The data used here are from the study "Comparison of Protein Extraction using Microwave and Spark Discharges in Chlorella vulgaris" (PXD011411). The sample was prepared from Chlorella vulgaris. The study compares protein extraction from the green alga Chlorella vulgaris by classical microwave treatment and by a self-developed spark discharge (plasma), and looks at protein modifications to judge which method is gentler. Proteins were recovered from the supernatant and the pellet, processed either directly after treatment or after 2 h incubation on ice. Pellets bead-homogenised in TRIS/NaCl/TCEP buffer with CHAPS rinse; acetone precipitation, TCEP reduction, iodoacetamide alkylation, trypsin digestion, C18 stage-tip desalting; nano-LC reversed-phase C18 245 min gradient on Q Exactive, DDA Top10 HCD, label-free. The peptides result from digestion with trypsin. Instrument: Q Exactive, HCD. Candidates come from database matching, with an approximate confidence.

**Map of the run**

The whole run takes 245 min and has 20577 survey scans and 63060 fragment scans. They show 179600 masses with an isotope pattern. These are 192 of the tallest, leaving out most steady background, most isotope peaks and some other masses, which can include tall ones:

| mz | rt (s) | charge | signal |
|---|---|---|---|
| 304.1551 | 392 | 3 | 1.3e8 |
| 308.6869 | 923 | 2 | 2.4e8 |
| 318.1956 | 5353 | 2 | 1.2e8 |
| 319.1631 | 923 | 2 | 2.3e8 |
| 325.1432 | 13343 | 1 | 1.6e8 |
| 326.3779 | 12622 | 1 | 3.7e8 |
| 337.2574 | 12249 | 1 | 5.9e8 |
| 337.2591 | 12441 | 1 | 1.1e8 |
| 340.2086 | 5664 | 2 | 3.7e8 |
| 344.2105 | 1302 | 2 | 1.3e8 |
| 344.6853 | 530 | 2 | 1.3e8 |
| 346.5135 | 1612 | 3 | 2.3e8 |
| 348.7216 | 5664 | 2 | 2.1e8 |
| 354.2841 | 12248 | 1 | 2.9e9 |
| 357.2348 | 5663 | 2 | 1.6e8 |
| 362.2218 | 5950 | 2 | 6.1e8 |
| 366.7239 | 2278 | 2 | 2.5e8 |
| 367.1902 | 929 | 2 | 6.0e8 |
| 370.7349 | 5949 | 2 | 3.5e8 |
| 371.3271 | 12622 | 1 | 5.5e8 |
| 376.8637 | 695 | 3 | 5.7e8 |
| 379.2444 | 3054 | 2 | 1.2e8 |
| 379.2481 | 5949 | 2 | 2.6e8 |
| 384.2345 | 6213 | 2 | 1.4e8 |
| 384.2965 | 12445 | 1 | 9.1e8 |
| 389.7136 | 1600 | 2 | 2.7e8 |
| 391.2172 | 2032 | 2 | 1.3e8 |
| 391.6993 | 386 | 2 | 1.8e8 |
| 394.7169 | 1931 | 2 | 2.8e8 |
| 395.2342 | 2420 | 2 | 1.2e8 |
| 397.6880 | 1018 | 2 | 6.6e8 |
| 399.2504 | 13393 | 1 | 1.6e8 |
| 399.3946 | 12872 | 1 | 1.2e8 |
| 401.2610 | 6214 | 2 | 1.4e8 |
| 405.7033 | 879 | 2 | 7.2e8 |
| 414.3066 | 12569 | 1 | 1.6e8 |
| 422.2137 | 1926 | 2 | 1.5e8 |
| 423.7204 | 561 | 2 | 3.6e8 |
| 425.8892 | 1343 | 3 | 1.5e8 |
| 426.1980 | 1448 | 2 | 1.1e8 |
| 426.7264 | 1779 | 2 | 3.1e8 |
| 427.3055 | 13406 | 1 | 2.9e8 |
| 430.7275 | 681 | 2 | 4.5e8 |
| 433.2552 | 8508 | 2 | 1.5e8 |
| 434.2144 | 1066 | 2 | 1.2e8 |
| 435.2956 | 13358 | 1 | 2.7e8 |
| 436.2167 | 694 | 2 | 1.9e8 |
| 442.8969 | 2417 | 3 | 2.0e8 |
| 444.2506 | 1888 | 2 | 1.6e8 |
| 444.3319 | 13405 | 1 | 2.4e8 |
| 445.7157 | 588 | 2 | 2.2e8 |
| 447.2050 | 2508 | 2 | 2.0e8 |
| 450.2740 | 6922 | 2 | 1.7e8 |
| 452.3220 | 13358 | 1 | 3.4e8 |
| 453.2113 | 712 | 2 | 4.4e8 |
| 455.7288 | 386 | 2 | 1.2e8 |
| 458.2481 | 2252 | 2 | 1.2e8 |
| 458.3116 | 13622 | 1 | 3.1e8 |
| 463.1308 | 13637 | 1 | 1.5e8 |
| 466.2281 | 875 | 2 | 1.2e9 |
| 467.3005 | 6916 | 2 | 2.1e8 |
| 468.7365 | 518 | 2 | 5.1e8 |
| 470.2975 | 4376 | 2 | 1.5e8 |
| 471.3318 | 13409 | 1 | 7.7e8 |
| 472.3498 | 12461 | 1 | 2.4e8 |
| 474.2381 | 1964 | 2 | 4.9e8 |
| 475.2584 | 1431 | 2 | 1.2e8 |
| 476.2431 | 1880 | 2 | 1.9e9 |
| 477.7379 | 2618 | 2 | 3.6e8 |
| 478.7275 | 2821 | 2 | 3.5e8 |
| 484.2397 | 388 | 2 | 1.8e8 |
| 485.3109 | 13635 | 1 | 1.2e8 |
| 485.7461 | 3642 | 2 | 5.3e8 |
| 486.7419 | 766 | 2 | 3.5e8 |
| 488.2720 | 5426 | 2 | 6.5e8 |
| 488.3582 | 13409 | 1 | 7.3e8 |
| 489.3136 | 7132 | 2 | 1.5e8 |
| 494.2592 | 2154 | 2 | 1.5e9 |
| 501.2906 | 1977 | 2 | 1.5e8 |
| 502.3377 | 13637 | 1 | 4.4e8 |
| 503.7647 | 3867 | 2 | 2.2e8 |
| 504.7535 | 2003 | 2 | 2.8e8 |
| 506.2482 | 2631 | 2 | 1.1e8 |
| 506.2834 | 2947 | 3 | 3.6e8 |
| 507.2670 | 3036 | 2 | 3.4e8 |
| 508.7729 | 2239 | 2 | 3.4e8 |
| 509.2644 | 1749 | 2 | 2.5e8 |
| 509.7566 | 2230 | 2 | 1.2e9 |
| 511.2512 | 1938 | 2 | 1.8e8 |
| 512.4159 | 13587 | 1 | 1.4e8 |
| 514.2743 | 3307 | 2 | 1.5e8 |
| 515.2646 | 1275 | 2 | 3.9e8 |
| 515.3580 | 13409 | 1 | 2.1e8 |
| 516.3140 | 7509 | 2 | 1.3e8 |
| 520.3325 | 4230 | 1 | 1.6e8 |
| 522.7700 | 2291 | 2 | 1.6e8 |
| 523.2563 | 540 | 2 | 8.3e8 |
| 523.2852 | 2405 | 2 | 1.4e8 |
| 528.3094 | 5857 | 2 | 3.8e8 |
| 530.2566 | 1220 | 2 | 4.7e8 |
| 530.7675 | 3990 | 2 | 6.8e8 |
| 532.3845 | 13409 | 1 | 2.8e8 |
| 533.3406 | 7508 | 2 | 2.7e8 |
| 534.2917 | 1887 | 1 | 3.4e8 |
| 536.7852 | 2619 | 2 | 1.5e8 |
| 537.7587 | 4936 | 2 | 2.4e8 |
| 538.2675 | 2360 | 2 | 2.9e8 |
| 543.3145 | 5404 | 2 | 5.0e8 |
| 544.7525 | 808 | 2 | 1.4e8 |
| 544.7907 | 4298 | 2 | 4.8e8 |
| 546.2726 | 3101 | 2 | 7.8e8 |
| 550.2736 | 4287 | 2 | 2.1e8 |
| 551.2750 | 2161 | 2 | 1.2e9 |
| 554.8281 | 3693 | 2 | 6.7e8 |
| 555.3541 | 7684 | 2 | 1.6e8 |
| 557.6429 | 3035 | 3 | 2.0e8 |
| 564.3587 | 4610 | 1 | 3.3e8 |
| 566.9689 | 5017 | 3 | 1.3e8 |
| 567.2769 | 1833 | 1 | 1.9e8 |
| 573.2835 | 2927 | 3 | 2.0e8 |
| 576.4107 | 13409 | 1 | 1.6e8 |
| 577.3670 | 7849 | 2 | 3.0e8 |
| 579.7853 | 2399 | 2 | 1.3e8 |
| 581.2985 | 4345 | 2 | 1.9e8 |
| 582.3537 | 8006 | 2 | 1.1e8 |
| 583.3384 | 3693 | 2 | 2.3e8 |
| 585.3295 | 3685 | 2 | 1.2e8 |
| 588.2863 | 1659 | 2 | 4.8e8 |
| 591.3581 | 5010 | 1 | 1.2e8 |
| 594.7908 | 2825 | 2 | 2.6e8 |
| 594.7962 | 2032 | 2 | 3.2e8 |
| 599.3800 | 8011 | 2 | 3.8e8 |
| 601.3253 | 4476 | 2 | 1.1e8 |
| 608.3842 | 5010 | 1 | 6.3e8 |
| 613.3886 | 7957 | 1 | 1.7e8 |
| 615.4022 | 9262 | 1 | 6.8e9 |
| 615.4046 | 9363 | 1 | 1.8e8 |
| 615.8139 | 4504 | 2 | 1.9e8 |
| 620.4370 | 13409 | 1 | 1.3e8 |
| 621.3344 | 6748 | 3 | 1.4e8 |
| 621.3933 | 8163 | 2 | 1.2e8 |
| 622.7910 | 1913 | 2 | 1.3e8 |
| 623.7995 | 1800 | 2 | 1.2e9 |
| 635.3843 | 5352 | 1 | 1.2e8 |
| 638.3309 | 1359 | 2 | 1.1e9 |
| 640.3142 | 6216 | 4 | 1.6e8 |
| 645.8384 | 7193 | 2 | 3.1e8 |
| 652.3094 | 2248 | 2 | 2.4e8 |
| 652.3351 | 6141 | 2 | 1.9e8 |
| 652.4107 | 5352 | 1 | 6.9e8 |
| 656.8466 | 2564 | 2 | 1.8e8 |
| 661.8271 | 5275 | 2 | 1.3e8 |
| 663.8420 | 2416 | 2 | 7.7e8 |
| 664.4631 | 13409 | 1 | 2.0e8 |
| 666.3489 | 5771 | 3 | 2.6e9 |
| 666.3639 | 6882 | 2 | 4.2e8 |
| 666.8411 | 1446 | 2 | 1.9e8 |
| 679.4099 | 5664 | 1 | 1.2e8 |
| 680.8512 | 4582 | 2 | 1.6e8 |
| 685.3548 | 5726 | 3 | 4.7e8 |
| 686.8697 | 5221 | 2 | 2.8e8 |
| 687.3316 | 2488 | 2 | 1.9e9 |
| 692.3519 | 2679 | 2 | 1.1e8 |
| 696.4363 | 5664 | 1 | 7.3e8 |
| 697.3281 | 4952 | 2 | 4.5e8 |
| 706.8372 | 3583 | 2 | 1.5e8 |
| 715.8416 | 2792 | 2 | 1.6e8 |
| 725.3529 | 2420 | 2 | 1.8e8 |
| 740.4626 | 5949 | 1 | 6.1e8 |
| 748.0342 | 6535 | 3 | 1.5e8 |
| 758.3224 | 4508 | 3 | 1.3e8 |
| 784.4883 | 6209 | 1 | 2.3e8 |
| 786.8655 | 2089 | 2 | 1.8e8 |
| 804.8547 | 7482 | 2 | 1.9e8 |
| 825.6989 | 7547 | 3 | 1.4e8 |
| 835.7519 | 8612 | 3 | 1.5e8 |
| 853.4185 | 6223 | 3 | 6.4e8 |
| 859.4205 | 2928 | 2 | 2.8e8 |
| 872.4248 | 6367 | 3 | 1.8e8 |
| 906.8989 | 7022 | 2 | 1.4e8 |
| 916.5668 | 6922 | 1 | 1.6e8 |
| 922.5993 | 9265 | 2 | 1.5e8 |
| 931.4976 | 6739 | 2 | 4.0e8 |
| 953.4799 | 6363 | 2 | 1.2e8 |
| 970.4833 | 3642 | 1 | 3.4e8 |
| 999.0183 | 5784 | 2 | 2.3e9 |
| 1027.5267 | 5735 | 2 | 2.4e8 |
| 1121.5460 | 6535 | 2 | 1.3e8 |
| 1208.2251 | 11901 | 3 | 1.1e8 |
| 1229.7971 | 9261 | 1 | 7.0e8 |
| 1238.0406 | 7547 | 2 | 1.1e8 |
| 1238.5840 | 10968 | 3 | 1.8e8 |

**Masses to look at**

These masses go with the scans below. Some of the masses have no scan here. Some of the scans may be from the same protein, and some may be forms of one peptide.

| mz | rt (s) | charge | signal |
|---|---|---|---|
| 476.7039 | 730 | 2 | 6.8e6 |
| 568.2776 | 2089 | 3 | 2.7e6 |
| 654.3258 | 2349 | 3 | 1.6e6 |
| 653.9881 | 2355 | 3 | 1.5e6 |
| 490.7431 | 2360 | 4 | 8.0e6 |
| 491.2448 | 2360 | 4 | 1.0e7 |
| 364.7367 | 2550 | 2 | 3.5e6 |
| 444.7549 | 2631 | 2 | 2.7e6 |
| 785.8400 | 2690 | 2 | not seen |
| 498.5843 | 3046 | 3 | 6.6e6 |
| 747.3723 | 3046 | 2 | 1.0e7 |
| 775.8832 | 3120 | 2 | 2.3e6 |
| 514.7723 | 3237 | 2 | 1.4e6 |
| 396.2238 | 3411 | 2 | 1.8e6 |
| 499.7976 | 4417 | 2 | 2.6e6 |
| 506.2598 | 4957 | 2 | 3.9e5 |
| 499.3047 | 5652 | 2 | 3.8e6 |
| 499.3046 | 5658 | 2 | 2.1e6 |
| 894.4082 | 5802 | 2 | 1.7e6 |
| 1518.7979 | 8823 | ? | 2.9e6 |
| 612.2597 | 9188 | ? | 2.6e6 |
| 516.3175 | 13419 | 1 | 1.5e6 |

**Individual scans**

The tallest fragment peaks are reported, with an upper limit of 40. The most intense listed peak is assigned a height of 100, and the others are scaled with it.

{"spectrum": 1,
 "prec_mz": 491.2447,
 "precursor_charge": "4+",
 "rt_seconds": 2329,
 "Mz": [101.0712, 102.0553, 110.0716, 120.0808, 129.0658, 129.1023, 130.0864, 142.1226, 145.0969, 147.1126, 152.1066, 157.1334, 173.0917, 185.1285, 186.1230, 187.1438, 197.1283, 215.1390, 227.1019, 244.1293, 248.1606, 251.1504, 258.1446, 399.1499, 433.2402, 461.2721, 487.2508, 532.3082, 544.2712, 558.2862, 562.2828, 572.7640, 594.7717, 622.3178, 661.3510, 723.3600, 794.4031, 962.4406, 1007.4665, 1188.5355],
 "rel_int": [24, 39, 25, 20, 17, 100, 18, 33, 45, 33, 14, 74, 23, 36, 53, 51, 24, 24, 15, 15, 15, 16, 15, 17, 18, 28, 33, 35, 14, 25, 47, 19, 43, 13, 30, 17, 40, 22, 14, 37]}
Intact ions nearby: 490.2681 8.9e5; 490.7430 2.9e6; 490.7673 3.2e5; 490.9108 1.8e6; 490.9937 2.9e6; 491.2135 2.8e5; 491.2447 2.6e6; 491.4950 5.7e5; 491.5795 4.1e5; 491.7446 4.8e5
Leading candidate: LTAGSDKVPEGDEEAGKEK picked at isotope +2
Probability: 90%
Not ruled out: none
Protein: Uncharacterized protein (D9Q98_001262, A0A9D4TZU2)
Assigned peaks: 147.1126 [y1]; 461.2721 [y4]; 532.3082 [y5]; 661.3510 [y6]; 962.4406 [y9]; 1188.5355 [y11]; 594.7717 [y11²⁺]; 215.1390 [b2]; 129.1023 [y1-H2O]; 130.0864 [y1-NH3]; 258.1446 [y2-H2O]; 197.1283 [b2-H2O]; 187.1438 [a2]; 399.1499 [internal PEGD]; 102.0553 [immonium E]

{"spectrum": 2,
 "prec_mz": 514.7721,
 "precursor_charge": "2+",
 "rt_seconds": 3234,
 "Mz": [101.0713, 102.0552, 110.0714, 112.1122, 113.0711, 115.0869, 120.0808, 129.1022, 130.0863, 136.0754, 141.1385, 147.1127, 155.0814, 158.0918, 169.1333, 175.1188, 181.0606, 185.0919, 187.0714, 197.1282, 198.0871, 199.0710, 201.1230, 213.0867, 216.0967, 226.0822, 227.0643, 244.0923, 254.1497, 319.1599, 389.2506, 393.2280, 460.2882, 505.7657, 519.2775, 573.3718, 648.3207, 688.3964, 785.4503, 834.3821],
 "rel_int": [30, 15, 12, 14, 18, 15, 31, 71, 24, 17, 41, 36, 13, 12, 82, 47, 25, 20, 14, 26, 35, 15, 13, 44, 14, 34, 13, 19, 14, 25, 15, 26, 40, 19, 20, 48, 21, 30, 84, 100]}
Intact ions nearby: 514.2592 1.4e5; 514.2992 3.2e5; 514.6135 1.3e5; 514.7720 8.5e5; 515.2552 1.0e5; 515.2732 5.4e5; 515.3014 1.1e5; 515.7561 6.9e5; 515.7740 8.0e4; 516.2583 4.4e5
Leading candidate: QDPDLATLR
Probability: 99%
Not ruled out: none
Protein: Uncharacterized protein (D9Q98_009707, A0A9D4TEX1)
Assigned peaks: 175.1188 [y1]; 389.2506 [y3]; 460.2882 [y4]; 573.3718 [y5]; 688.3964 [y6]; 785.4503 [y7]; 393.2280 [y7²⁺]; 244.0923 [b2]; 158.0918 [y1-NH3]; 226.0822 [b2-H2O]; 227.0643 [b2-NH3]; 101.0713 [a1]; 216.0967 [a2]; 505.7657 [parent-H2O²⁺]

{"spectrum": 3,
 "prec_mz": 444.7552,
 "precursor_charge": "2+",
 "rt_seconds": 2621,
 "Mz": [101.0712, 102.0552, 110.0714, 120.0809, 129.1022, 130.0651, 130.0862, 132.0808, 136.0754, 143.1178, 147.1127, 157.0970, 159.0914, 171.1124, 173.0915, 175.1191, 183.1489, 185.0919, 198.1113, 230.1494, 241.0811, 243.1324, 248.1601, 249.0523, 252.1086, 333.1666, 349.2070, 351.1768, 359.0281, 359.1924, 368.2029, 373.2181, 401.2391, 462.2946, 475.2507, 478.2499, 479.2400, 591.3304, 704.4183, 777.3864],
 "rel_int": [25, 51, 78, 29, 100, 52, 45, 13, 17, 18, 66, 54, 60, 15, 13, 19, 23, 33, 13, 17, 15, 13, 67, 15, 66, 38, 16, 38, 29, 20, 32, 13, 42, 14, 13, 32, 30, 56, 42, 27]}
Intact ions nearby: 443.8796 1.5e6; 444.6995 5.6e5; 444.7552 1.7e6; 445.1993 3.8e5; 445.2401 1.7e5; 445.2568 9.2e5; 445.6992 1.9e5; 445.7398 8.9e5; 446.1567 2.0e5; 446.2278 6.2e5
Leading candidate: SPLELTTK
Probability: 99%
Not ruled out: none
Protein: Uncharacterized protein (D9Q98_000947, A0A9D4Z244)
Assigned peaks: 147.1127 [y1]; 248.1601 [y2]; 349.2070 [y3]; 462.2946 [y4]; 591.3304 [y5]; 704.4183 [y6]; 401.2391 [y7²⁺]; 185.0919 [b2]; 129.1022 [y1-H2O]; 130.0862 [y1-NH3]; 230.1494 [y2-H2O]; 157.0970 [a2]; 102.0552 [immonium E]

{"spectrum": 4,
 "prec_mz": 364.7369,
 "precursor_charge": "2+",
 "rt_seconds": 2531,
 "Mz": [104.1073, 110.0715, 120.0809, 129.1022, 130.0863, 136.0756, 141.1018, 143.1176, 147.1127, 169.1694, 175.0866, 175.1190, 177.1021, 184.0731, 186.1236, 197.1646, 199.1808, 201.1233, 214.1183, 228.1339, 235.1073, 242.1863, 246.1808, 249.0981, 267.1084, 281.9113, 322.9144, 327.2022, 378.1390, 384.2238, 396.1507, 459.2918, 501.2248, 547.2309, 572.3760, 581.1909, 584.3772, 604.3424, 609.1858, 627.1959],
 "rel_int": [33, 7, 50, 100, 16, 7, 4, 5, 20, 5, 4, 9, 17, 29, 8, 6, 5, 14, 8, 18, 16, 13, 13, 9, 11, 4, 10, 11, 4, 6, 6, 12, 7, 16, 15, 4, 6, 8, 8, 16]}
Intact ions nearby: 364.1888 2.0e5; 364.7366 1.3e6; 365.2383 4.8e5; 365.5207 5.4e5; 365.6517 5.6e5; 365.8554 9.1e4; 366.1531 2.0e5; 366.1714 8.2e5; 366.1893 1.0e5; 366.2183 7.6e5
Leading candidate: GAIAVGLK
Probability: 55%
Not ruled out: none
Protein: Uncharacterized protein (D9Q98_009707, A0A9D4TEX1), if the peptide is right
Assigned peaks: 147.1127 [y1]; 129.1022 [y1-H2O]; 130.0863 [y1-NH3]; 242.1863 [y2-H2O]

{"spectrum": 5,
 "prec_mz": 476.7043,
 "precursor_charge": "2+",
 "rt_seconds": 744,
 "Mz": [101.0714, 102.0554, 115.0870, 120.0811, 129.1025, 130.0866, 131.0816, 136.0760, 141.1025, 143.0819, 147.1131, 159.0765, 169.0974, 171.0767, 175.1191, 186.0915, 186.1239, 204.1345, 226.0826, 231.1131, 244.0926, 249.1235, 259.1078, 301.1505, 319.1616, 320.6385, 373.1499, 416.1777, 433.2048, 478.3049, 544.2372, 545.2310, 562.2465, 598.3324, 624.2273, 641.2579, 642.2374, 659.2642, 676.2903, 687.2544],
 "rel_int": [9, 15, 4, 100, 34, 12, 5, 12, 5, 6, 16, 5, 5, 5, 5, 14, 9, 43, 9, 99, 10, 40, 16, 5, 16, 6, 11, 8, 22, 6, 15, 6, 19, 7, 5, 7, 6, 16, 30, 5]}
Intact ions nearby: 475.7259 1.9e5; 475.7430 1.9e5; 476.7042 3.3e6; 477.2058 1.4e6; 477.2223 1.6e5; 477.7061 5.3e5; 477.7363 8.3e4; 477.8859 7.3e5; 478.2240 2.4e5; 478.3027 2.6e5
Leading candidate: EFNENDGK
Probability: 99%
Not ruled out: none
Protein: Uncharacterized protein (D9Q98_001262, A0A9D4TZU2)
Assigned peaks: 147.1131 [y1]; 204.1345 [y2]; 319.1616 [y3]; 433.2048 [y4]; 562.2465 [y5]; 676.2903 [y6]; 129.1025 [y1-H2O]; 130.0866 [y1-NH3]; 186.1239 [y2-H2O]; 301.1505 [y3-H2O]; 416.1777 [y4-NH3]; 544.2372 [y5-H2O]; 659.2642 [y6-NH3]; 259.1078 [b2-H2O]; 373.1499 [b3-H2O]; 102.0554 [a1]; 249.1235 [a2]; 226.0826 [internal NE-H2O]; 244.0926 [internal NE]; 120.0811 [immonium F]

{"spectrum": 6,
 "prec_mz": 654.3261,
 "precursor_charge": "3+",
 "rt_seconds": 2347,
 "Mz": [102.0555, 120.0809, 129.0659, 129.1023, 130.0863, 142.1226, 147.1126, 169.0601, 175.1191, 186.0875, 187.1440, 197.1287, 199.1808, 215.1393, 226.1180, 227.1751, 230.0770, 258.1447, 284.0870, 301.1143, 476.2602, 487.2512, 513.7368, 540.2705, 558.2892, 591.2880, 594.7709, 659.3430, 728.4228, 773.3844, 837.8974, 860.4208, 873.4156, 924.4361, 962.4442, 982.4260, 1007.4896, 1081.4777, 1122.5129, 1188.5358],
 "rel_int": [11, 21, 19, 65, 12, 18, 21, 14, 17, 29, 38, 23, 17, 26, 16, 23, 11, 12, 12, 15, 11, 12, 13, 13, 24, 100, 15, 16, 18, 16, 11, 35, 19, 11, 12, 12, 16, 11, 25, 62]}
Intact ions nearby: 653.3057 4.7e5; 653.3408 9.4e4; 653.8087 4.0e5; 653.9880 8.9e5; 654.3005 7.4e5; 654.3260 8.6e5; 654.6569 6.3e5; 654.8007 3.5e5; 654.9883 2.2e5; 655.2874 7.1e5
Leading candidate: LTAGSDKVPEGDEEAGKEK picked at isotope +1
Probability: 90%
Not ruled out: none
Protein: Uncharacterized protein (D9Q98_001262, A0A9D4TZU2)
Assigned peaks: 147.1126 [y1]; 962.4442 [y9]; 1188.5358 [y11]; 594.7709 [y11²⁺]; 837.8974 [y16²⁺]; 873.4156 [y17²⁺]; 215.1393 [b2]; 129.1023 [y1-H2O]; 130.0863 [y1-NH3]; 258.1447 [y2-H2O]; 197.1287 [b2-H2O]; 187.1440 [a2]; 102.0555 [immonium E]

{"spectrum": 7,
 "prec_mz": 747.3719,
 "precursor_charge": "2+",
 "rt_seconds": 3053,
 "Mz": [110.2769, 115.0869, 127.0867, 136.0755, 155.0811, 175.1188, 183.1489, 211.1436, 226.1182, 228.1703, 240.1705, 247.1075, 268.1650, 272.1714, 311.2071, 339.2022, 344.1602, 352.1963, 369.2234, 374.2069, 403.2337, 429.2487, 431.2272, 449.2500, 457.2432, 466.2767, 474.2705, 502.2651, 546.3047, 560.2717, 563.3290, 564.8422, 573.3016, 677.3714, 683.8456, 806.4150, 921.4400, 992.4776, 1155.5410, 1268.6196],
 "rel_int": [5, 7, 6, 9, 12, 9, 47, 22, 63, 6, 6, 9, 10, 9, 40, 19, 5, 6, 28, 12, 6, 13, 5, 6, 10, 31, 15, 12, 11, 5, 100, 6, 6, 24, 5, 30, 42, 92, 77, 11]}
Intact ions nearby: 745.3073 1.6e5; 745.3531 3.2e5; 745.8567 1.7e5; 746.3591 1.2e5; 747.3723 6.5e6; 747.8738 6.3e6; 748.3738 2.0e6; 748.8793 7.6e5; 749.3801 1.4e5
Leading candidate: AGPLYADENPPPPR
Probability: 99%
Not ruled out: none
Protein: Uncharacterized protein (D9Q98_001262, A0A9D4TZU2)
Assigned peaks: 175.1188 [y1]; 272.1714 [y2]; 369.2234 [y3]; 466.2767 [y4]; 563.3290 [y5]; 677.3714 [y6]; 806.4150 [y7]; 921.4400 [y8]; 992.4776 [y9]; 1155.5410 [y10]; 1268.6196 [y11]; 226.1182 [b3]; 339.2022 [b4]; 502.2651 [b5]; 573.3016 [b6]; 352.1963 [y3-NH3]; 449.2500 [y4-NH3]; 546.3047 [y5-NH3]; 311.2071 [a4]; 474.2705 [a5]; 127.0867 [internal GP-CO]; 155.0811 [internal GP]; 183.1489 [internal PL-CO]; 211.1436 [internal PL]; 268.1650 [internal GPL]; 374.2069 [internal PLY]; 431.2272 [internal GPLY]; 560.2717 [internal PLYAD]; 136.0755 [immonium Y]

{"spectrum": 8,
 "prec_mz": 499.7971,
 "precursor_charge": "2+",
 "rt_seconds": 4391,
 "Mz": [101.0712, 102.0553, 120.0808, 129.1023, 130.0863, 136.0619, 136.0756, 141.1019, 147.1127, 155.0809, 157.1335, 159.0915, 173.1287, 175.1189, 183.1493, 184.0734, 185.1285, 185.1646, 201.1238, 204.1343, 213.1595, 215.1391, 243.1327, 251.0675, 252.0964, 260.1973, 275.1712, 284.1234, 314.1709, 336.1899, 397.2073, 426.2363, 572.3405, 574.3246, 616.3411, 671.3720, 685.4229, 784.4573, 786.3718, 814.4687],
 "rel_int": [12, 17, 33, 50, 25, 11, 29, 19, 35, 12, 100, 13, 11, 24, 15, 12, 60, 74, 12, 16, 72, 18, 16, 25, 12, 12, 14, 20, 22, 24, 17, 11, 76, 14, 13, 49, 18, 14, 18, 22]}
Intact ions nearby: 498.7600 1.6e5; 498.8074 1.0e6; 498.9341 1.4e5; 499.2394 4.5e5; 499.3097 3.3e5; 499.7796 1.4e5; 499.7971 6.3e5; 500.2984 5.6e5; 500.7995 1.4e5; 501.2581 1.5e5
Leading candidate: ALELPGTGLK
Probability: 99%
Not ruled out: none
Protein: Uncharacterized protein (D9Q98_009707, A0A9D4TEX1)
Assigned peaks: 147.1127 [y1]; 260.1973 [y2]; 572.3405 [y6]; 685.4229 [y7]; 814.4687 [y8]; 185.1285 [b2]; 314.1709 [b3]; 129.1023 [y1-H2O]; 130.0863 [y1-NH3]; 157.1335 [a2]; 397.2073 [internal ELPG]; 426.2363 [internal PGTGL]; 102.0553 [immonium E]

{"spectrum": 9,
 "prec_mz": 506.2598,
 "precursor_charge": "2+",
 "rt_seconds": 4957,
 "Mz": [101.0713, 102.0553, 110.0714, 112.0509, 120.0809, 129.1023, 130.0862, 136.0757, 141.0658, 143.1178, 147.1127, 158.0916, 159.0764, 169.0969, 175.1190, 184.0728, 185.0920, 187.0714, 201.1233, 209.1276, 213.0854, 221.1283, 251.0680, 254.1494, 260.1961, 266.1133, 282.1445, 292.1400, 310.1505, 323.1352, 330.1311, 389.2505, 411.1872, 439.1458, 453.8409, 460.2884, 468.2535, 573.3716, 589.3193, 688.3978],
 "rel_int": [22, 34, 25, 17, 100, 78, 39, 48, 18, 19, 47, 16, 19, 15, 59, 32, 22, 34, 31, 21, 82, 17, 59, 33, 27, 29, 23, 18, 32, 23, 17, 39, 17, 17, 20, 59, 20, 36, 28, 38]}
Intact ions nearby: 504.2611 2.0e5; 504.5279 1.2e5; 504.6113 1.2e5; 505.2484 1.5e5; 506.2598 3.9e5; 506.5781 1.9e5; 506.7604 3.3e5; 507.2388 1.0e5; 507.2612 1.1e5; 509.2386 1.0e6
Compared with scan 2, the neutral mass is about 17.02 Da lighter. The peaks in common include that scan's y1, y3, y4, y5 and y6.
Leading candidate: [Gln->pyro-Glu]-QDPDLATLR
Probability: 99%
Not ruled out: none
Protein: Uncharacterized protein (D9Q98_009707, A0A9D4TEX1)
Assigned peaks: 175.1190 [y1]; 389.2505 [y3]; 460.2884 [y4]; 573.3716 [y5]; 688.3978 [y6]; 439.1458 [b4]; 158.0916 [y1-NH3]; 101.0713 [immonium Q]

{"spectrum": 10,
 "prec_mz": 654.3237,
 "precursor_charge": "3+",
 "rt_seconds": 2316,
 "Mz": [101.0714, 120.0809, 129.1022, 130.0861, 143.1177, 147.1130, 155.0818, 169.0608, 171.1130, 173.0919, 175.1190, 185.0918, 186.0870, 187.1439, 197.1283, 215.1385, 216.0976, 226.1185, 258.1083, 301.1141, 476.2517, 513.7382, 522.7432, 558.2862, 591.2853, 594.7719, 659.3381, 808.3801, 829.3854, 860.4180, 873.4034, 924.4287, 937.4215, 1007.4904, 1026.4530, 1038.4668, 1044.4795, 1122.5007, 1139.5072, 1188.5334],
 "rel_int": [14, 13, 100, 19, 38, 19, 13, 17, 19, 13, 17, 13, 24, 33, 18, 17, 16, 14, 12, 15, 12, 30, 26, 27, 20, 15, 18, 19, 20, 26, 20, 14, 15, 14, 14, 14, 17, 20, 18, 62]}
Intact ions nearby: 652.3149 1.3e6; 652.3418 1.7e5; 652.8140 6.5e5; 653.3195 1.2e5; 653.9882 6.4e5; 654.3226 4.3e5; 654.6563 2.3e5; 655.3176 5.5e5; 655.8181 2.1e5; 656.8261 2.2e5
Leading candidate: LTAGSDKVPEGDEEAGKEK picked at isotope +1
Probability: 60%
Not ruled out: none
Protein: Uncharacterized protein (D9Q98_001262, A0A9D4TZU2), if the peptide is right
Assigned peaks: 147.1130 [y1]; 1188.5334 [y11]; 594.7719 [y11²⁺]; 873.4034 [y17²⁺]; 215.1385 [b2]; 129.1022 [y1-H2O]; 130.0861 [y1-NH3]; 829.3854 [y16-NH3²⁺]; 197.1283 [b2-H2O]; 187.1439 [a2]; 216.0976 [internal AGS]; 258.1083 [internal EAG]

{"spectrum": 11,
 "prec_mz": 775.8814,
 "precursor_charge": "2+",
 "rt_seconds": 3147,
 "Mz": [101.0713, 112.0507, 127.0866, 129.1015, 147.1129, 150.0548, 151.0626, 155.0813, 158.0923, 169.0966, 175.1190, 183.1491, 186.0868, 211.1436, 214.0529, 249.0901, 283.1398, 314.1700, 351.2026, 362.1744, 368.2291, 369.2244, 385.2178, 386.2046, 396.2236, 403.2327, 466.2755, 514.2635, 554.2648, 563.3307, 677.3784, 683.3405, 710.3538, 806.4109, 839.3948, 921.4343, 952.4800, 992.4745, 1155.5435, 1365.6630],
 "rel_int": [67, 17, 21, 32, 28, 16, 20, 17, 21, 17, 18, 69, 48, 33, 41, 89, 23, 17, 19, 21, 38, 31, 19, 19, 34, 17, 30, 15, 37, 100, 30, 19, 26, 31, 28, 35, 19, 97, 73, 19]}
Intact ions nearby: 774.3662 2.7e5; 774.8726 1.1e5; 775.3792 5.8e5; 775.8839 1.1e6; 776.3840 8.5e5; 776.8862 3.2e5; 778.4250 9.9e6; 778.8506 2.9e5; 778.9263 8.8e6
Against scan 7, the neutral mass is about 57.02 Da heavier. Shared peaks include scan 7's y3, y4, y5, y6, y7, y8, y9 and y10. Shifted by that mass: scan 7's b3 to 283.1398, b4 to 396.2236.
Leading candidate: [Carbamidomethyl]-AGPLYADENPPPPR
Probability: 70%
Not ruled out: none
Protein: Uncharacterized protein (D9Q98_001262, A0A9D4TZU2), if the peptide is right
Assigned peaks: 175.1190 [y1]; 369.2244 [y3]; 466.2755 [y4]; 563.3307 [y5]; 677.3784 [y6]; 806.4109 [y7]; 921.4343 [y8]; 992.4745 [y9]; 1155.5435 [y10]; 1365.6630 [y12]; 683.3405 [y12²⁺]; 186.0868 [b2]; 283.1398 [b3]; 396.2236 [b4]; 101.0713 [a1]; 158.0923 [a2]; 368.2291 [a4]; 127.0866 [internal GP-CO]; 155.0813 [internal GP]; 183.1491 [internal PL-CO]; 211.1436 [internal PL]

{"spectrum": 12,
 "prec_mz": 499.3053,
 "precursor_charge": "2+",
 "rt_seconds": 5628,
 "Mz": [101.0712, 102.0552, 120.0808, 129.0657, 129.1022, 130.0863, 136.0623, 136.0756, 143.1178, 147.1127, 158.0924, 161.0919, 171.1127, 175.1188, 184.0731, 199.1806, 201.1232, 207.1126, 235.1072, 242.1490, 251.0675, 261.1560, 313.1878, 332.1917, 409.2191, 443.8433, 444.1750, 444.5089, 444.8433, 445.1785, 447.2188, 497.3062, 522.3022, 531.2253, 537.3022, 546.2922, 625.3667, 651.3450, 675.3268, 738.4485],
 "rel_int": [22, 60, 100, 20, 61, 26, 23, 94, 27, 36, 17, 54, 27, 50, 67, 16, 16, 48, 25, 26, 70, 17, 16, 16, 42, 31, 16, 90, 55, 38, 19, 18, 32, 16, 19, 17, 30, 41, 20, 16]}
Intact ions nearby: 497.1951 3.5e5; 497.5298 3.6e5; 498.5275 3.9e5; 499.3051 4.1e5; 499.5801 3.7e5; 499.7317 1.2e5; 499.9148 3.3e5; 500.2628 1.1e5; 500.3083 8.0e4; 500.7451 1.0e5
Leading candidate: QLLQAALVAA
Probability: 90%
Not ruled out: none
Protein: Uncharacterized protein (D9Q98_000947, A0A9D4Z244)
Assigned peaks: 161.0919 [y2]; 242.1490 [b2]; 625.3667 [b6]; 738.4485 [b7]; 537.3022 [b5-NH3]; 101.0712 [a1]

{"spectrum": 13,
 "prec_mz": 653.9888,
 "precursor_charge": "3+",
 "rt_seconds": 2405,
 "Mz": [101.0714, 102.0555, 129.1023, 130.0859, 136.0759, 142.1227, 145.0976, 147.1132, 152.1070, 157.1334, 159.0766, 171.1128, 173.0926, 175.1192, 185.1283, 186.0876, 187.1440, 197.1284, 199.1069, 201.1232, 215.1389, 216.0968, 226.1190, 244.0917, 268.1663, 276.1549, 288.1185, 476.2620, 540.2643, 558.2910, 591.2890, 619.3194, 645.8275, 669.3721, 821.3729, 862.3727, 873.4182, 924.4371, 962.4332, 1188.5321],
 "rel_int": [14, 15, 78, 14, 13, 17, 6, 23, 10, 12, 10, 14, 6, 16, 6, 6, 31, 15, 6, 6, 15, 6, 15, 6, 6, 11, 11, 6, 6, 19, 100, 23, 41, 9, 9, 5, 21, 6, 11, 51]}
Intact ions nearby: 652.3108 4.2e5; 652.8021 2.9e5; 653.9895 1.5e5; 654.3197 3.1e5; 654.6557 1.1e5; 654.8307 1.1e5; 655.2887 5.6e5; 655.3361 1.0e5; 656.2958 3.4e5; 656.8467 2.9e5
Leading candidate: LTAGSDKVPEGDEEAGKEK
Probability: 90%
Not ruled out: none
Protein: Uncharacterized protein (D9Q98_001262, A0A9D4TZU2)
Assigned peaks: 147.1132 [y1]; 276.1549 [y2]; 962.4332 [y9]; 1188.5321 [y11]; 873.4182 [y17²⁺]; 215.1389 [b2]; 129.1023 [y1-H2O]; 130.0859 [y1-NH3]; 197.1284 [b2-H2O]; 268.1663 [b3-H2O]; 187.1440 [a2]; 216.0968 [internal AGS]; 102.0555 [immonium E]

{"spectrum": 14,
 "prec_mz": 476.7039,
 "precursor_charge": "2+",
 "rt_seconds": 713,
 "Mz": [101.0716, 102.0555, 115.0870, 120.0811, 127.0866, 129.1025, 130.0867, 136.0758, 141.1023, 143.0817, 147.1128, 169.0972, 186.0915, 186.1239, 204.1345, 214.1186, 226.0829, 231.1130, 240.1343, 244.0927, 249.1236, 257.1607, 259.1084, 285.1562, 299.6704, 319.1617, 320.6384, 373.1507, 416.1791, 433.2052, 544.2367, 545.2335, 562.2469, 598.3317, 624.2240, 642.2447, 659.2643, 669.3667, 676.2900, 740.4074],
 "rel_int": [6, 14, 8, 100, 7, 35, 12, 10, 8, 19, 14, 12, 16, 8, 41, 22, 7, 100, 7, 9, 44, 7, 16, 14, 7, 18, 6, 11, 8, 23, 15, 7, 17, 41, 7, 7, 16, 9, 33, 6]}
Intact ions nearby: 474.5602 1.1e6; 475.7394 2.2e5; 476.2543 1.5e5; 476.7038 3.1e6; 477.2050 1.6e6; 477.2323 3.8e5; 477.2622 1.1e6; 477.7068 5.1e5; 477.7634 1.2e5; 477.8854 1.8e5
Same precursor as scan 5. Recurring here: that scan's y1, y2, y3, y4, y5 and y6.
Leading candidate: EFNENDGK
Probability: 99%
Not ruled out: none
Protein: Uncharacterized protein (D9Q98_001262, A0A9D4TZU2)
Assigned peaks: 147.1128 [y1]; 204.1345 [y2]; 319.1617 [y3]; 433.2052 [y4]; 562.2469 [y5]; 676.2900 [y6]; 129.1025 [y1-H2O]; 130.0867 [y1-NH3]; 186.1239 [y2-H2O]; 416.1791 [y4-NH3]; 544.2367 [y5-H2O]; 659.2643 [y6-NH3]; 259.1084 [b2-H2O]; 373.1507 [b3-H2O]; 102.0555 [a1]; 249.1236 [a2]; 226.0829 [internal NE-H2O]; 244.0927 [internal NE]; 120.0811 [immonium F]

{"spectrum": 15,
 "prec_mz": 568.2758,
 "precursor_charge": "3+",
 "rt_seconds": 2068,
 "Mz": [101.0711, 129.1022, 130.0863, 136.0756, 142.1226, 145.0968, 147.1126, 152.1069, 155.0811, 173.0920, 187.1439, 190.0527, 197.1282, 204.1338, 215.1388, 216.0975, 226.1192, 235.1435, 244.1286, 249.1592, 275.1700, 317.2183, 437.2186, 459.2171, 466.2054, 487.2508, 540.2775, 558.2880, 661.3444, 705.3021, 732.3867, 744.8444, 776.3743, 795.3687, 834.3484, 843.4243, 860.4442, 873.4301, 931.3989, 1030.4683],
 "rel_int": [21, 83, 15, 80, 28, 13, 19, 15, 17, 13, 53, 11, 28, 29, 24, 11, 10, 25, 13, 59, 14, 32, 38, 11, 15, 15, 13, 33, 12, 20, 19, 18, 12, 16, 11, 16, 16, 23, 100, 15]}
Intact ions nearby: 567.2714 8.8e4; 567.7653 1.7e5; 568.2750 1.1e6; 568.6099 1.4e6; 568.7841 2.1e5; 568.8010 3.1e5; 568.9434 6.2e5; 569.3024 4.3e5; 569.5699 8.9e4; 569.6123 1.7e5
Relative to scan 13, the neutral mass is about 257.14 Da lighter. Recurring here: scan 13's b2 and y1. Moved by the same mass, divided by the ion's charge: that scan's y9 to 705.3021 (y7 here), y11 to 931.3989 (y9 here), y17²⁺ to 744.8444 (y15²⁺ here).
Leading candidate: LTAGSDKVPEGDEEAGK
Probability: 99%
Not ruled out: none
Protein: Uncharacterized protein (D9Q98_001262, A0A9D4TZU2)
Assigned peaks: 147.1126 [y1]; 204.1338 [y2]; 275.1700 [y3]; 705.3021 [y7]; 834.3484 [y8]; 931.3989 [y9]; 466.2054 [y9²⁺]; 1030.4683 [y10]; 744.8444 [y15²⁺]; 795.3687 [y16²⁺]; 215.1388 [b2]; 129.1022 [y1-H2O]; 130.0863 [y1-NH3]; 197.1282 [b2-H2O]; 187.1439 [a2]; 216.0975 [internal AGS]

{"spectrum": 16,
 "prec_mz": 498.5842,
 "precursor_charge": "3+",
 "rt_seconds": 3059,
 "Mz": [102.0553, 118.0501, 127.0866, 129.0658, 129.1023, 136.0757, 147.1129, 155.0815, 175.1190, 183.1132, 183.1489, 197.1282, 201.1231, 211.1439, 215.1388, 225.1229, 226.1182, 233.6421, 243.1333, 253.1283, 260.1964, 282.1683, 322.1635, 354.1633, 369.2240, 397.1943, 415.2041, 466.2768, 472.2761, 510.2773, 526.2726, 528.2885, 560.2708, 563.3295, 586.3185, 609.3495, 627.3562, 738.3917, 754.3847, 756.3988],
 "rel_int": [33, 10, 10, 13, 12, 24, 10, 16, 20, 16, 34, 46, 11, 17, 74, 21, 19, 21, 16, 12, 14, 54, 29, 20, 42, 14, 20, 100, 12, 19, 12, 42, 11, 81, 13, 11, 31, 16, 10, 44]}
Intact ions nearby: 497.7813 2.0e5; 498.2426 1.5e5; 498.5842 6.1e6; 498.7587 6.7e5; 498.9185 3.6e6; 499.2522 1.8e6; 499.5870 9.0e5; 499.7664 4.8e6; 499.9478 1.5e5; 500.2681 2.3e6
Same neutral mass as scan 7, in a different charge state and at about the same time. Shared peaks include scan 7's b3, y1, y3, y4 and y5.
Leading candidate: AGPLYADENPPPPR
Probability: 90%
Not ruled out: none
Protein: Uncharacterized protein (D9Q98_001262, A0A9D4TZU2)
Assigned peaks: 175.1190 [y1]; 369.2240 [y3]; 466.2768 [y4]; 233.6421 [y4²⁺]; 563.3295 [y5]; 282.1683 [y5²⁺]; 129.0658 [b2]; 226.1182 [b3]; 560.2708 [internal PLYAD]; 102.0553 [immonium E]; 136.0757 [immonium Y]

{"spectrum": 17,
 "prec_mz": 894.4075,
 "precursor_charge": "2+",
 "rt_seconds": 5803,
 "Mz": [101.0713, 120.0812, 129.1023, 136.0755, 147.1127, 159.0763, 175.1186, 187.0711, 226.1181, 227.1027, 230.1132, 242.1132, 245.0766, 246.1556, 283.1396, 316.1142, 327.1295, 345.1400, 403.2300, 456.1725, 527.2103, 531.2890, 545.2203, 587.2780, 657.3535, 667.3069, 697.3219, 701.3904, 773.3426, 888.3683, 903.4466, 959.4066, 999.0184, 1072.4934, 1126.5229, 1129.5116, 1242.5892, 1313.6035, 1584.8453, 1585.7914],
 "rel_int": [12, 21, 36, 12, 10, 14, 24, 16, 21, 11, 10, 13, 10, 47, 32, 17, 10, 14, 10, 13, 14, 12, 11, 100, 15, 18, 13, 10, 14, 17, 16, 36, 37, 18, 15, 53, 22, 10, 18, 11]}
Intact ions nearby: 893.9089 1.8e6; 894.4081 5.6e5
Leading candidate: SAADEALGLADADPEDAR picked at isotope +1
Probability: 99%
Not ruled out: none
Protein: Uncharacterized protein (D9Q98_009707, A0A9D4TEX1)
Assigned peaks: 175.1186 [y1]; 246.1556 [y2]; 587.2780 [y5]; 773.3426 [y7]; 888.3683 [y8]; 959.4066 [y9]; 1072.4934 [y10]; 1129.5116 [y11]; 1242.5892 [y12]; 159.0763 [b2]; 230.1132 [b3]; 345.1400 [b4]; 545.2203 [b6]; 327.1295 [b4-H2O]; 456.1725 [b5-H2O]; 527.2103 [b6-H2O]; 187.0711 [internal AD]; 227.1027 [internal PE]; 245.0766 [internal DE]; 316.1142 [internal ADE]

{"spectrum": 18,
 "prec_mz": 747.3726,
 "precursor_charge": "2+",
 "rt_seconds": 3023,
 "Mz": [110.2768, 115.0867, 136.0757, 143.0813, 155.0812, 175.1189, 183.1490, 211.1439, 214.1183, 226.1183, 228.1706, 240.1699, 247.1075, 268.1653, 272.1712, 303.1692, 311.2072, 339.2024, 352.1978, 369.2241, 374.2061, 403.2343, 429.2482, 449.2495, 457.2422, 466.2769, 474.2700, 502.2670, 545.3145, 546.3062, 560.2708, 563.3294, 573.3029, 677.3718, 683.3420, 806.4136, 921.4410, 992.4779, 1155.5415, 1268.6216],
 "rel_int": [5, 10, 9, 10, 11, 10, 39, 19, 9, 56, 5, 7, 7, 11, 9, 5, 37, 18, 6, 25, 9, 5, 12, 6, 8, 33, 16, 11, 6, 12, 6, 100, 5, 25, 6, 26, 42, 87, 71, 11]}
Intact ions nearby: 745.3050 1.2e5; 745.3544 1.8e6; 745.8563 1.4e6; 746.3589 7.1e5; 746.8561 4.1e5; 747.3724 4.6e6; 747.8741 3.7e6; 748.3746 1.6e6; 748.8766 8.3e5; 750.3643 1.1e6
Same neutral mass as scan 16, at another charge. Shared peaks include scan 16's b3, y1, y3, y4 and y5.
Leading candidate: AGPLYADENPPPPR
Probability: 99%
Not ruled out: none
Protein: Uncharacterized protein (D9Q98_001262, A0A9D4TZU2)
Assigned peaks: 175.1189 [y1]; 272.1712 [y2]; 369.2241 [y3]; 466.2769 [y4]; 563.3294 [y5]; 677.3718 [y6]; 806.4136 [y7]; 921.4410 [y8]; 992.4779 [y9]; 1155.5415 [y10]; 1268.6216 [y11]; 683.3420 [y12²⁺]; 226.1183 [b3]; 339.2024 [b4]; 502.2670 [b5]; 573.3029 [b6]; 352.1978 [y3-NH3]; 449.2495 [y4-NH3]; 546.3062 [y5-NH3]; 311.2072 [a4]; 474.2700 [a5]; 155.0812 [internal GP]; 183.1490 [internal PL-CO]; 211.1439 [internal PL]; 268.1653 [internal GPL]; 374.2061 [internal PLY]; 560.2708 [internal PLYAD]; 136.0757 [immonium Y]

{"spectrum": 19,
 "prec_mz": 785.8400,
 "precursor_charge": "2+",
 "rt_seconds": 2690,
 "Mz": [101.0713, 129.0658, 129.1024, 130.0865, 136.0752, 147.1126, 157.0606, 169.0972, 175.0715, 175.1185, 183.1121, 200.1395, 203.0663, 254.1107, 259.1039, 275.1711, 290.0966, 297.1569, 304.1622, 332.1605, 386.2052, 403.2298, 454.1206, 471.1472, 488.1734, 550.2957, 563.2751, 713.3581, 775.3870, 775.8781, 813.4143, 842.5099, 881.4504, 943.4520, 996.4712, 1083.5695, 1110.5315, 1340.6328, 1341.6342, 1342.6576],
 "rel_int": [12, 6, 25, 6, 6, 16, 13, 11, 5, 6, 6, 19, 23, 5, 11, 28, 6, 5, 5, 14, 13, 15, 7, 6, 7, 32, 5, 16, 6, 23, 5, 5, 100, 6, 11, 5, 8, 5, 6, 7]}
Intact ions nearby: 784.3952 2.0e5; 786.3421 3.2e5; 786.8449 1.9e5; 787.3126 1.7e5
Leading candidate: SDSGNNDPAYFQGAK
Probability: 99%
Not ruled out: none
Protein: Uncharacterized protein (D9Q98_000947, A0A9D4Z244)
Assigned peaks: 147.1126 [y1]; 275.1711 [y3]; 403.2298 [y4]; 550.2957 [y5]; 713.3581 [y6]; 881.4504 [y8]; 996.4712 [y9]; 1110.5315 [y10]; 203.0663 [b2]; 290.0966 [b3]; 129.1024 [y1-H2O]; 130.0865 [y1-NH3]; 200.1395 [y2-H2O]; 386.2052 [y4-NH3]; 175.0715 [a2]; 129.0658 [internal GA]; 169.0972 [internal PA]; 259.1039 [internal SGN]; 332.1605 [internal PAY]; 101.0713 [immonium Q]; 136.0752 [immonium Y]

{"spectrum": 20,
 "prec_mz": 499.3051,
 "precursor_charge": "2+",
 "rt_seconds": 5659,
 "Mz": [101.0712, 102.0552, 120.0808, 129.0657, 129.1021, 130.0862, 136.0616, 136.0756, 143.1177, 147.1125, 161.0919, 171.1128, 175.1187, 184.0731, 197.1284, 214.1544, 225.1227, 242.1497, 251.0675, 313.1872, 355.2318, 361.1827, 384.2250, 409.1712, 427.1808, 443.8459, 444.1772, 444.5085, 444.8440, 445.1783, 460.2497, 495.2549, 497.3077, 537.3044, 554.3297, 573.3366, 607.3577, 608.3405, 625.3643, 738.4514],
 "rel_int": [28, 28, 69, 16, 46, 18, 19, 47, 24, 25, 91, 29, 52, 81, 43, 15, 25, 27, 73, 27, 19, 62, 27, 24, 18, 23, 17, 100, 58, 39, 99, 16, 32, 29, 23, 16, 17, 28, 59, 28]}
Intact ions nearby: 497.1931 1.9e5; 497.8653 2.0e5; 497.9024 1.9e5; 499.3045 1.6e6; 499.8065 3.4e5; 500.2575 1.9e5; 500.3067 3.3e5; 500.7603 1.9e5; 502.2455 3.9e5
The same precursor as scan 12. Recurring here: that scan's b2, b6, b7 and y2.
Leading candidate: QLLQAALVAA
Probability: 99%
Not ruled out: none
Protein: Uncharacterized protein (D9Q98_000947, A0A9D4Z244)
Assigned peaks: 161.0919 [y2]; 242.1497 [b2]; 355.2318 [b3]; 554.3297 [b5]; 625.3643 [b6]; 738.4514 [b7]; 225.1227 [b2-NH3]; 537.3044 [b5-NH3]; 607.3577 [b6-H2O]; 608.3405 [b6-NH3]; 101.0712 [a1]; 214.1544 [a2]; 313.1872 [internal LQA]; 384.2250 [internal LQAA]

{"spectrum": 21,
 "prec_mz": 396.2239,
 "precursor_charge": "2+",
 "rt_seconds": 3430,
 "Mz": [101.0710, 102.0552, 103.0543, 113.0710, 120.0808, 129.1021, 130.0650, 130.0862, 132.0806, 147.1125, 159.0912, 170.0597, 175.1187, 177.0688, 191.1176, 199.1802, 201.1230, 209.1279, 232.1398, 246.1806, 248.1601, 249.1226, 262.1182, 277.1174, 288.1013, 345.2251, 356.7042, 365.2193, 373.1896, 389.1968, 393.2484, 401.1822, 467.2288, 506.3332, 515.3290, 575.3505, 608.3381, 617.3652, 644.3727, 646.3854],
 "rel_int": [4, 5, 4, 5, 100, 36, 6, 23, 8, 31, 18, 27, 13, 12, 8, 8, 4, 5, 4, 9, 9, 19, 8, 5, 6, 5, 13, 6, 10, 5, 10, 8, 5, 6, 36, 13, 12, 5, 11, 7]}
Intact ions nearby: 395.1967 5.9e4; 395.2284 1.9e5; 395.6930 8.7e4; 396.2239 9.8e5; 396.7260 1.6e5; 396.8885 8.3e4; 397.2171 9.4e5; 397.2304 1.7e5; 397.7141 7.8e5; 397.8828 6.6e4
Leading candidate: FEGLIGR
Probability: 98%
Not ruled out: none
Protein: Uncharacterized protein (D9Q98_009707, A0A9D4TEX1)
Assigned peaks: 175.1187 [y1]; 232.1398 [y2]; 345.2251 [y3]; 515.3290 [y5]; 644.3727 [y6]; 277.1174 [b2]; 249.1226 [a2]; 102.0552 [immonium E]; 120.0808 [immonium F]

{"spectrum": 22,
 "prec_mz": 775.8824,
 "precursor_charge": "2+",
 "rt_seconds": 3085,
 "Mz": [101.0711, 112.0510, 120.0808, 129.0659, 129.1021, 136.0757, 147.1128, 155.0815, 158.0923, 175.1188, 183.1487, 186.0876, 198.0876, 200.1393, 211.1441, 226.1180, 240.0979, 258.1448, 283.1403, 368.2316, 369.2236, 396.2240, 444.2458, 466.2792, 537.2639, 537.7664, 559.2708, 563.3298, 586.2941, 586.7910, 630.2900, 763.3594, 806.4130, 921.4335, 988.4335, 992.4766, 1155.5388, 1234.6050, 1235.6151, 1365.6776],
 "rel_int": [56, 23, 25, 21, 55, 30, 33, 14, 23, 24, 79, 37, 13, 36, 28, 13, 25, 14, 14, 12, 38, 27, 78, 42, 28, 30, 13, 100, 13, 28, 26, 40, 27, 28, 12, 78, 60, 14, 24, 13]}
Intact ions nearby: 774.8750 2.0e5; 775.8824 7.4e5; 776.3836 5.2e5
Relative to scan 16, the neutral mass is about 57.02 Da heavier. Shared peaks include that scan's y1, y3, y4 and y5. Shifted by that mass: scan 16's b2 to 186.0876, b3 to 283.1403.
Leading candidate: [Carbamidomethyl]-AGPLYADENPPPPR
Probability: 85%
Not ruled out: none
Protein: Uncharacterized protein (D9Q98_001262, A0A9D4TZU2)
Assigned peaks: 175.1188 [y1]; 369.2236 [y3]; 466.2792 [y4]; 563.3298 [y5]; 806.4130 [y7]; 921.4335 [y8]; 992.4766 [y9]; 1155.5388 [y10]; 1365.6776 [y12]; 129.0659 [b1]; 186.0876 [b2]; 283.1403 [b3]; 396.2240 [b4]; 988.4335 [b9]; 101.0711 [a1]; 158.0923 [a2]; 368.2316 [a4]; 155.0815 [internal GP]; 183.1487 [internal PL-CO]; 211.1441 [internal PL]; 136.0757 [immonium Y]

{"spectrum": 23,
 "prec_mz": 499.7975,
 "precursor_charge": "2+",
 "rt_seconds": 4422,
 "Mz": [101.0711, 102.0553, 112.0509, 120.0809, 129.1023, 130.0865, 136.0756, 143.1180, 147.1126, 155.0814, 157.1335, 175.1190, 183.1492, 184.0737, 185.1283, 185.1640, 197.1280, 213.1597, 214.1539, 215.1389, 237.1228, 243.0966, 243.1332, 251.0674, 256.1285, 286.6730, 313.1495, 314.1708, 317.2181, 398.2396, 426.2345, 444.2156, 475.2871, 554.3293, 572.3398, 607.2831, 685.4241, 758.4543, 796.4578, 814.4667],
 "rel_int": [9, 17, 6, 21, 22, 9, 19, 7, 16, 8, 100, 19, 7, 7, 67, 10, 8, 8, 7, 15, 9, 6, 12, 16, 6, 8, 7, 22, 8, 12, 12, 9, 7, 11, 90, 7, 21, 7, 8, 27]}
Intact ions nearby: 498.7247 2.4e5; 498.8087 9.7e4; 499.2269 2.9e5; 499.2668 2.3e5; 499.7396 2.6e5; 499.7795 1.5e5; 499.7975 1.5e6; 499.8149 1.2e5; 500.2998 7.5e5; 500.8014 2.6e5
Same precursor as scan 8. Shared peaks include scan 8's b2, b3, y1, y6, y7 and y8.
Leading candidate: ALELPGTGLK
Probability: 99%
Not ruled out: none
Protein: Uncharacterized protein (D9Q98_009707, A0A9D4TEX1)
Assigned peaks: 147.1126 [y1]; 317.2181 [y3]; 475.2871 [y5]; 572.3398 [y6]; 286.6730 [y6²⁺]; 685.4241 [y7]; 814.4667 [y8]; 185.1283 [b2]; 314.1708 [b3]; 129.1023 [y1-H2O]; 130.0865 [y1-NH3]; 554.3293 [y6-H2O]; 796.4578 [y8-H2O]; 157.1335 [a2]; 155.0814 [internal PG]; 215.1389 [internal LE-CO]; 243.1332 [internal LE]; 256.1285 [internal PGT]; 313.1495 [internal PGTG]; 426.2345 [internal PGTGL]; 102.0553 [immonium E]

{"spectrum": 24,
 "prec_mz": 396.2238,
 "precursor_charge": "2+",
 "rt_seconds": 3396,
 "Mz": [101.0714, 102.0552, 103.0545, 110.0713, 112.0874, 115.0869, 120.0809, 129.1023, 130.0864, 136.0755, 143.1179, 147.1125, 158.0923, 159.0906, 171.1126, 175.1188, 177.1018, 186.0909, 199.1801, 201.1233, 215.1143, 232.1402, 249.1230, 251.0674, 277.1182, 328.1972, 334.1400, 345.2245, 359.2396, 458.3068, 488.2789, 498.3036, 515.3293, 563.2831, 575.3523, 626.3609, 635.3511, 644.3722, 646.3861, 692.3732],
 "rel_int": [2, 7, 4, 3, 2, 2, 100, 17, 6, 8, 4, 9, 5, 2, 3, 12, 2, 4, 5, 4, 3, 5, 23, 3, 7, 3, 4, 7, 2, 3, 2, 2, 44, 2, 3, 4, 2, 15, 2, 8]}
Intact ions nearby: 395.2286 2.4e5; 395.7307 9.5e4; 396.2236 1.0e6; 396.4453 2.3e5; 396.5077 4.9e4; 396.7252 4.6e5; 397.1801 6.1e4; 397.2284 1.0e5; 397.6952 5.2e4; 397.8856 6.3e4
Same precursor as scan 21. The peaks in common include that scan's b2, y1, y2, y3, y5 and y6.
Leading candidate: FEGLIGR
Probability: 99%
Not ruled out: none
Protein: Uncharacterized protein (D9Q98_009707, A0A9D4TEX1)
Assigned peaks: 175.1188 [y1]; 232.1402 [y2]; 345.2245 [y3]; 458.3068 [y4]; 515.3293 [y5]; 644.3722 [y6]; 277.1182 [b2]; 334.1400 [b3]; 158.0923 [y1-NH3]; 215.1143 [y2-NH3]; 328.1972 [y3-NH3]; 498.3036 [y5-NH3]; 626.3609 [y6-H2O]; 249.1230 [a2]; 143.1179 [internal GL-CO]; 171.1126 [internal GL]; 102.0552 [immonium E]; 112.0874 [immonium R-NH3]; 120.0809 [immonium F]

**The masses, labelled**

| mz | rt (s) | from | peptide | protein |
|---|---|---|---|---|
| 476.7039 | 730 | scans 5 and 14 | EFNENDGK | Uncharacterized protein (A0A9D4TZU2) |
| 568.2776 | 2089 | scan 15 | LTAGSDKVPEGDEEAGK | Uncharacterized protein (A0A9D4TZU2) |
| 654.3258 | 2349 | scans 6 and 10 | LTAGSDKVPEGDEEAGKEK picked at isotope +1 | Uncharacterized protein (A0A9D4TZU2) |
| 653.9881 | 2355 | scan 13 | LTAGSDKVPEGDEEAGKEK | Uncharacterized protein (A0A9D4TZU2) |
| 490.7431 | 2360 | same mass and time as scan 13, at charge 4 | LTAGSDKVPEGDEEAGKEK | Uncharacterized protein (A0A9D4TZU2) |
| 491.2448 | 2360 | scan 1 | LTAGSDKVPEGDEEAGKEK picked at isotope +2 | Uncharacterized protein (A0A9D4TZU2) |
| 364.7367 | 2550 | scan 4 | GAIAVGLK (uncertain) | Uncharacterized protein (A0A9D4TEX1), if the peptide is right |
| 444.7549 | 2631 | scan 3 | SPLELTTK | Uncharacterized protein (A0A9D4Z244) |
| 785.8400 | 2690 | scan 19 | SDSGNNDPAYFQGAK | Uncharacterized protein (A0A9D4Z244) |
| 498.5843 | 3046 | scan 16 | AGPLYADENPPPPR | Uncharacterized protein (A0A9D4TZU2) |
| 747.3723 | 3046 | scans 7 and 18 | AGPLYADENPPPPR | Uncharacterized protein (A0A9D4TZU2) |
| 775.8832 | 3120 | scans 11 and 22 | [Carbamidomethyl]-AGPLYADENPPPPR | Uncharacterized protein (A0A9D4TZU2) |
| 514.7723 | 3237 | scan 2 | QDPDLATLR | Uncharacterized protein (A0A9D4TEX1) |
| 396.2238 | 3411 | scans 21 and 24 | FEGLIGR | Uncharacterized protein (A0A9D4TEX1) |
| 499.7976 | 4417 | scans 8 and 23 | ALELPGTGLK | Uncharacterized protein (A0A9D4TEX1) |
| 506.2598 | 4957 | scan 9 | [Gln->pyro-Glu]-QDPDLATLR | Uncharacterized protein (A0A9D4TEX1) |
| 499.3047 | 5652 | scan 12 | QLLQAALVAA | Uncharacterized protein (A0A9D4Z244) |
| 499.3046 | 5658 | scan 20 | QLLQAALVAA | Uncharacterized protein (A0A9D4Z244) |
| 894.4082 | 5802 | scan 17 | SAADEALGLADADPEDAR picked at isotope +1 | Uncharacterized protein (A0A9D4TEX1) |
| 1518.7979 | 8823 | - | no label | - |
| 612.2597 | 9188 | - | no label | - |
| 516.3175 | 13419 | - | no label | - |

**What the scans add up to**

- Scans 1, 5, 6, 7, 13, 14, 15, 16, 18 and 22: 4 peptides of Uncharacterized protein (D9Q98_001262, A0A9D4TZU2). These scans cover residues 40-80 of its 131 residues. Scans 10 and 11 may belong here too.
- Scans 2, 8, 9, 17, 21, 23 and 24: 4 peptides of Uncharacterized protein (D9Q98_009707, A0A9D4TEX1). These scans cover residues 45-62, 87-96, 153-161 and 166-172 of its 187 residues. Scan 4 may belong here too.
- Scans 3, 12, 19 and 20: 3 peptides of Uncharacterized protein (D9Q98_000947, A0A9D4Z244). These scans cover residues 57-71, 145-152 and 157-166 of its 166 residues.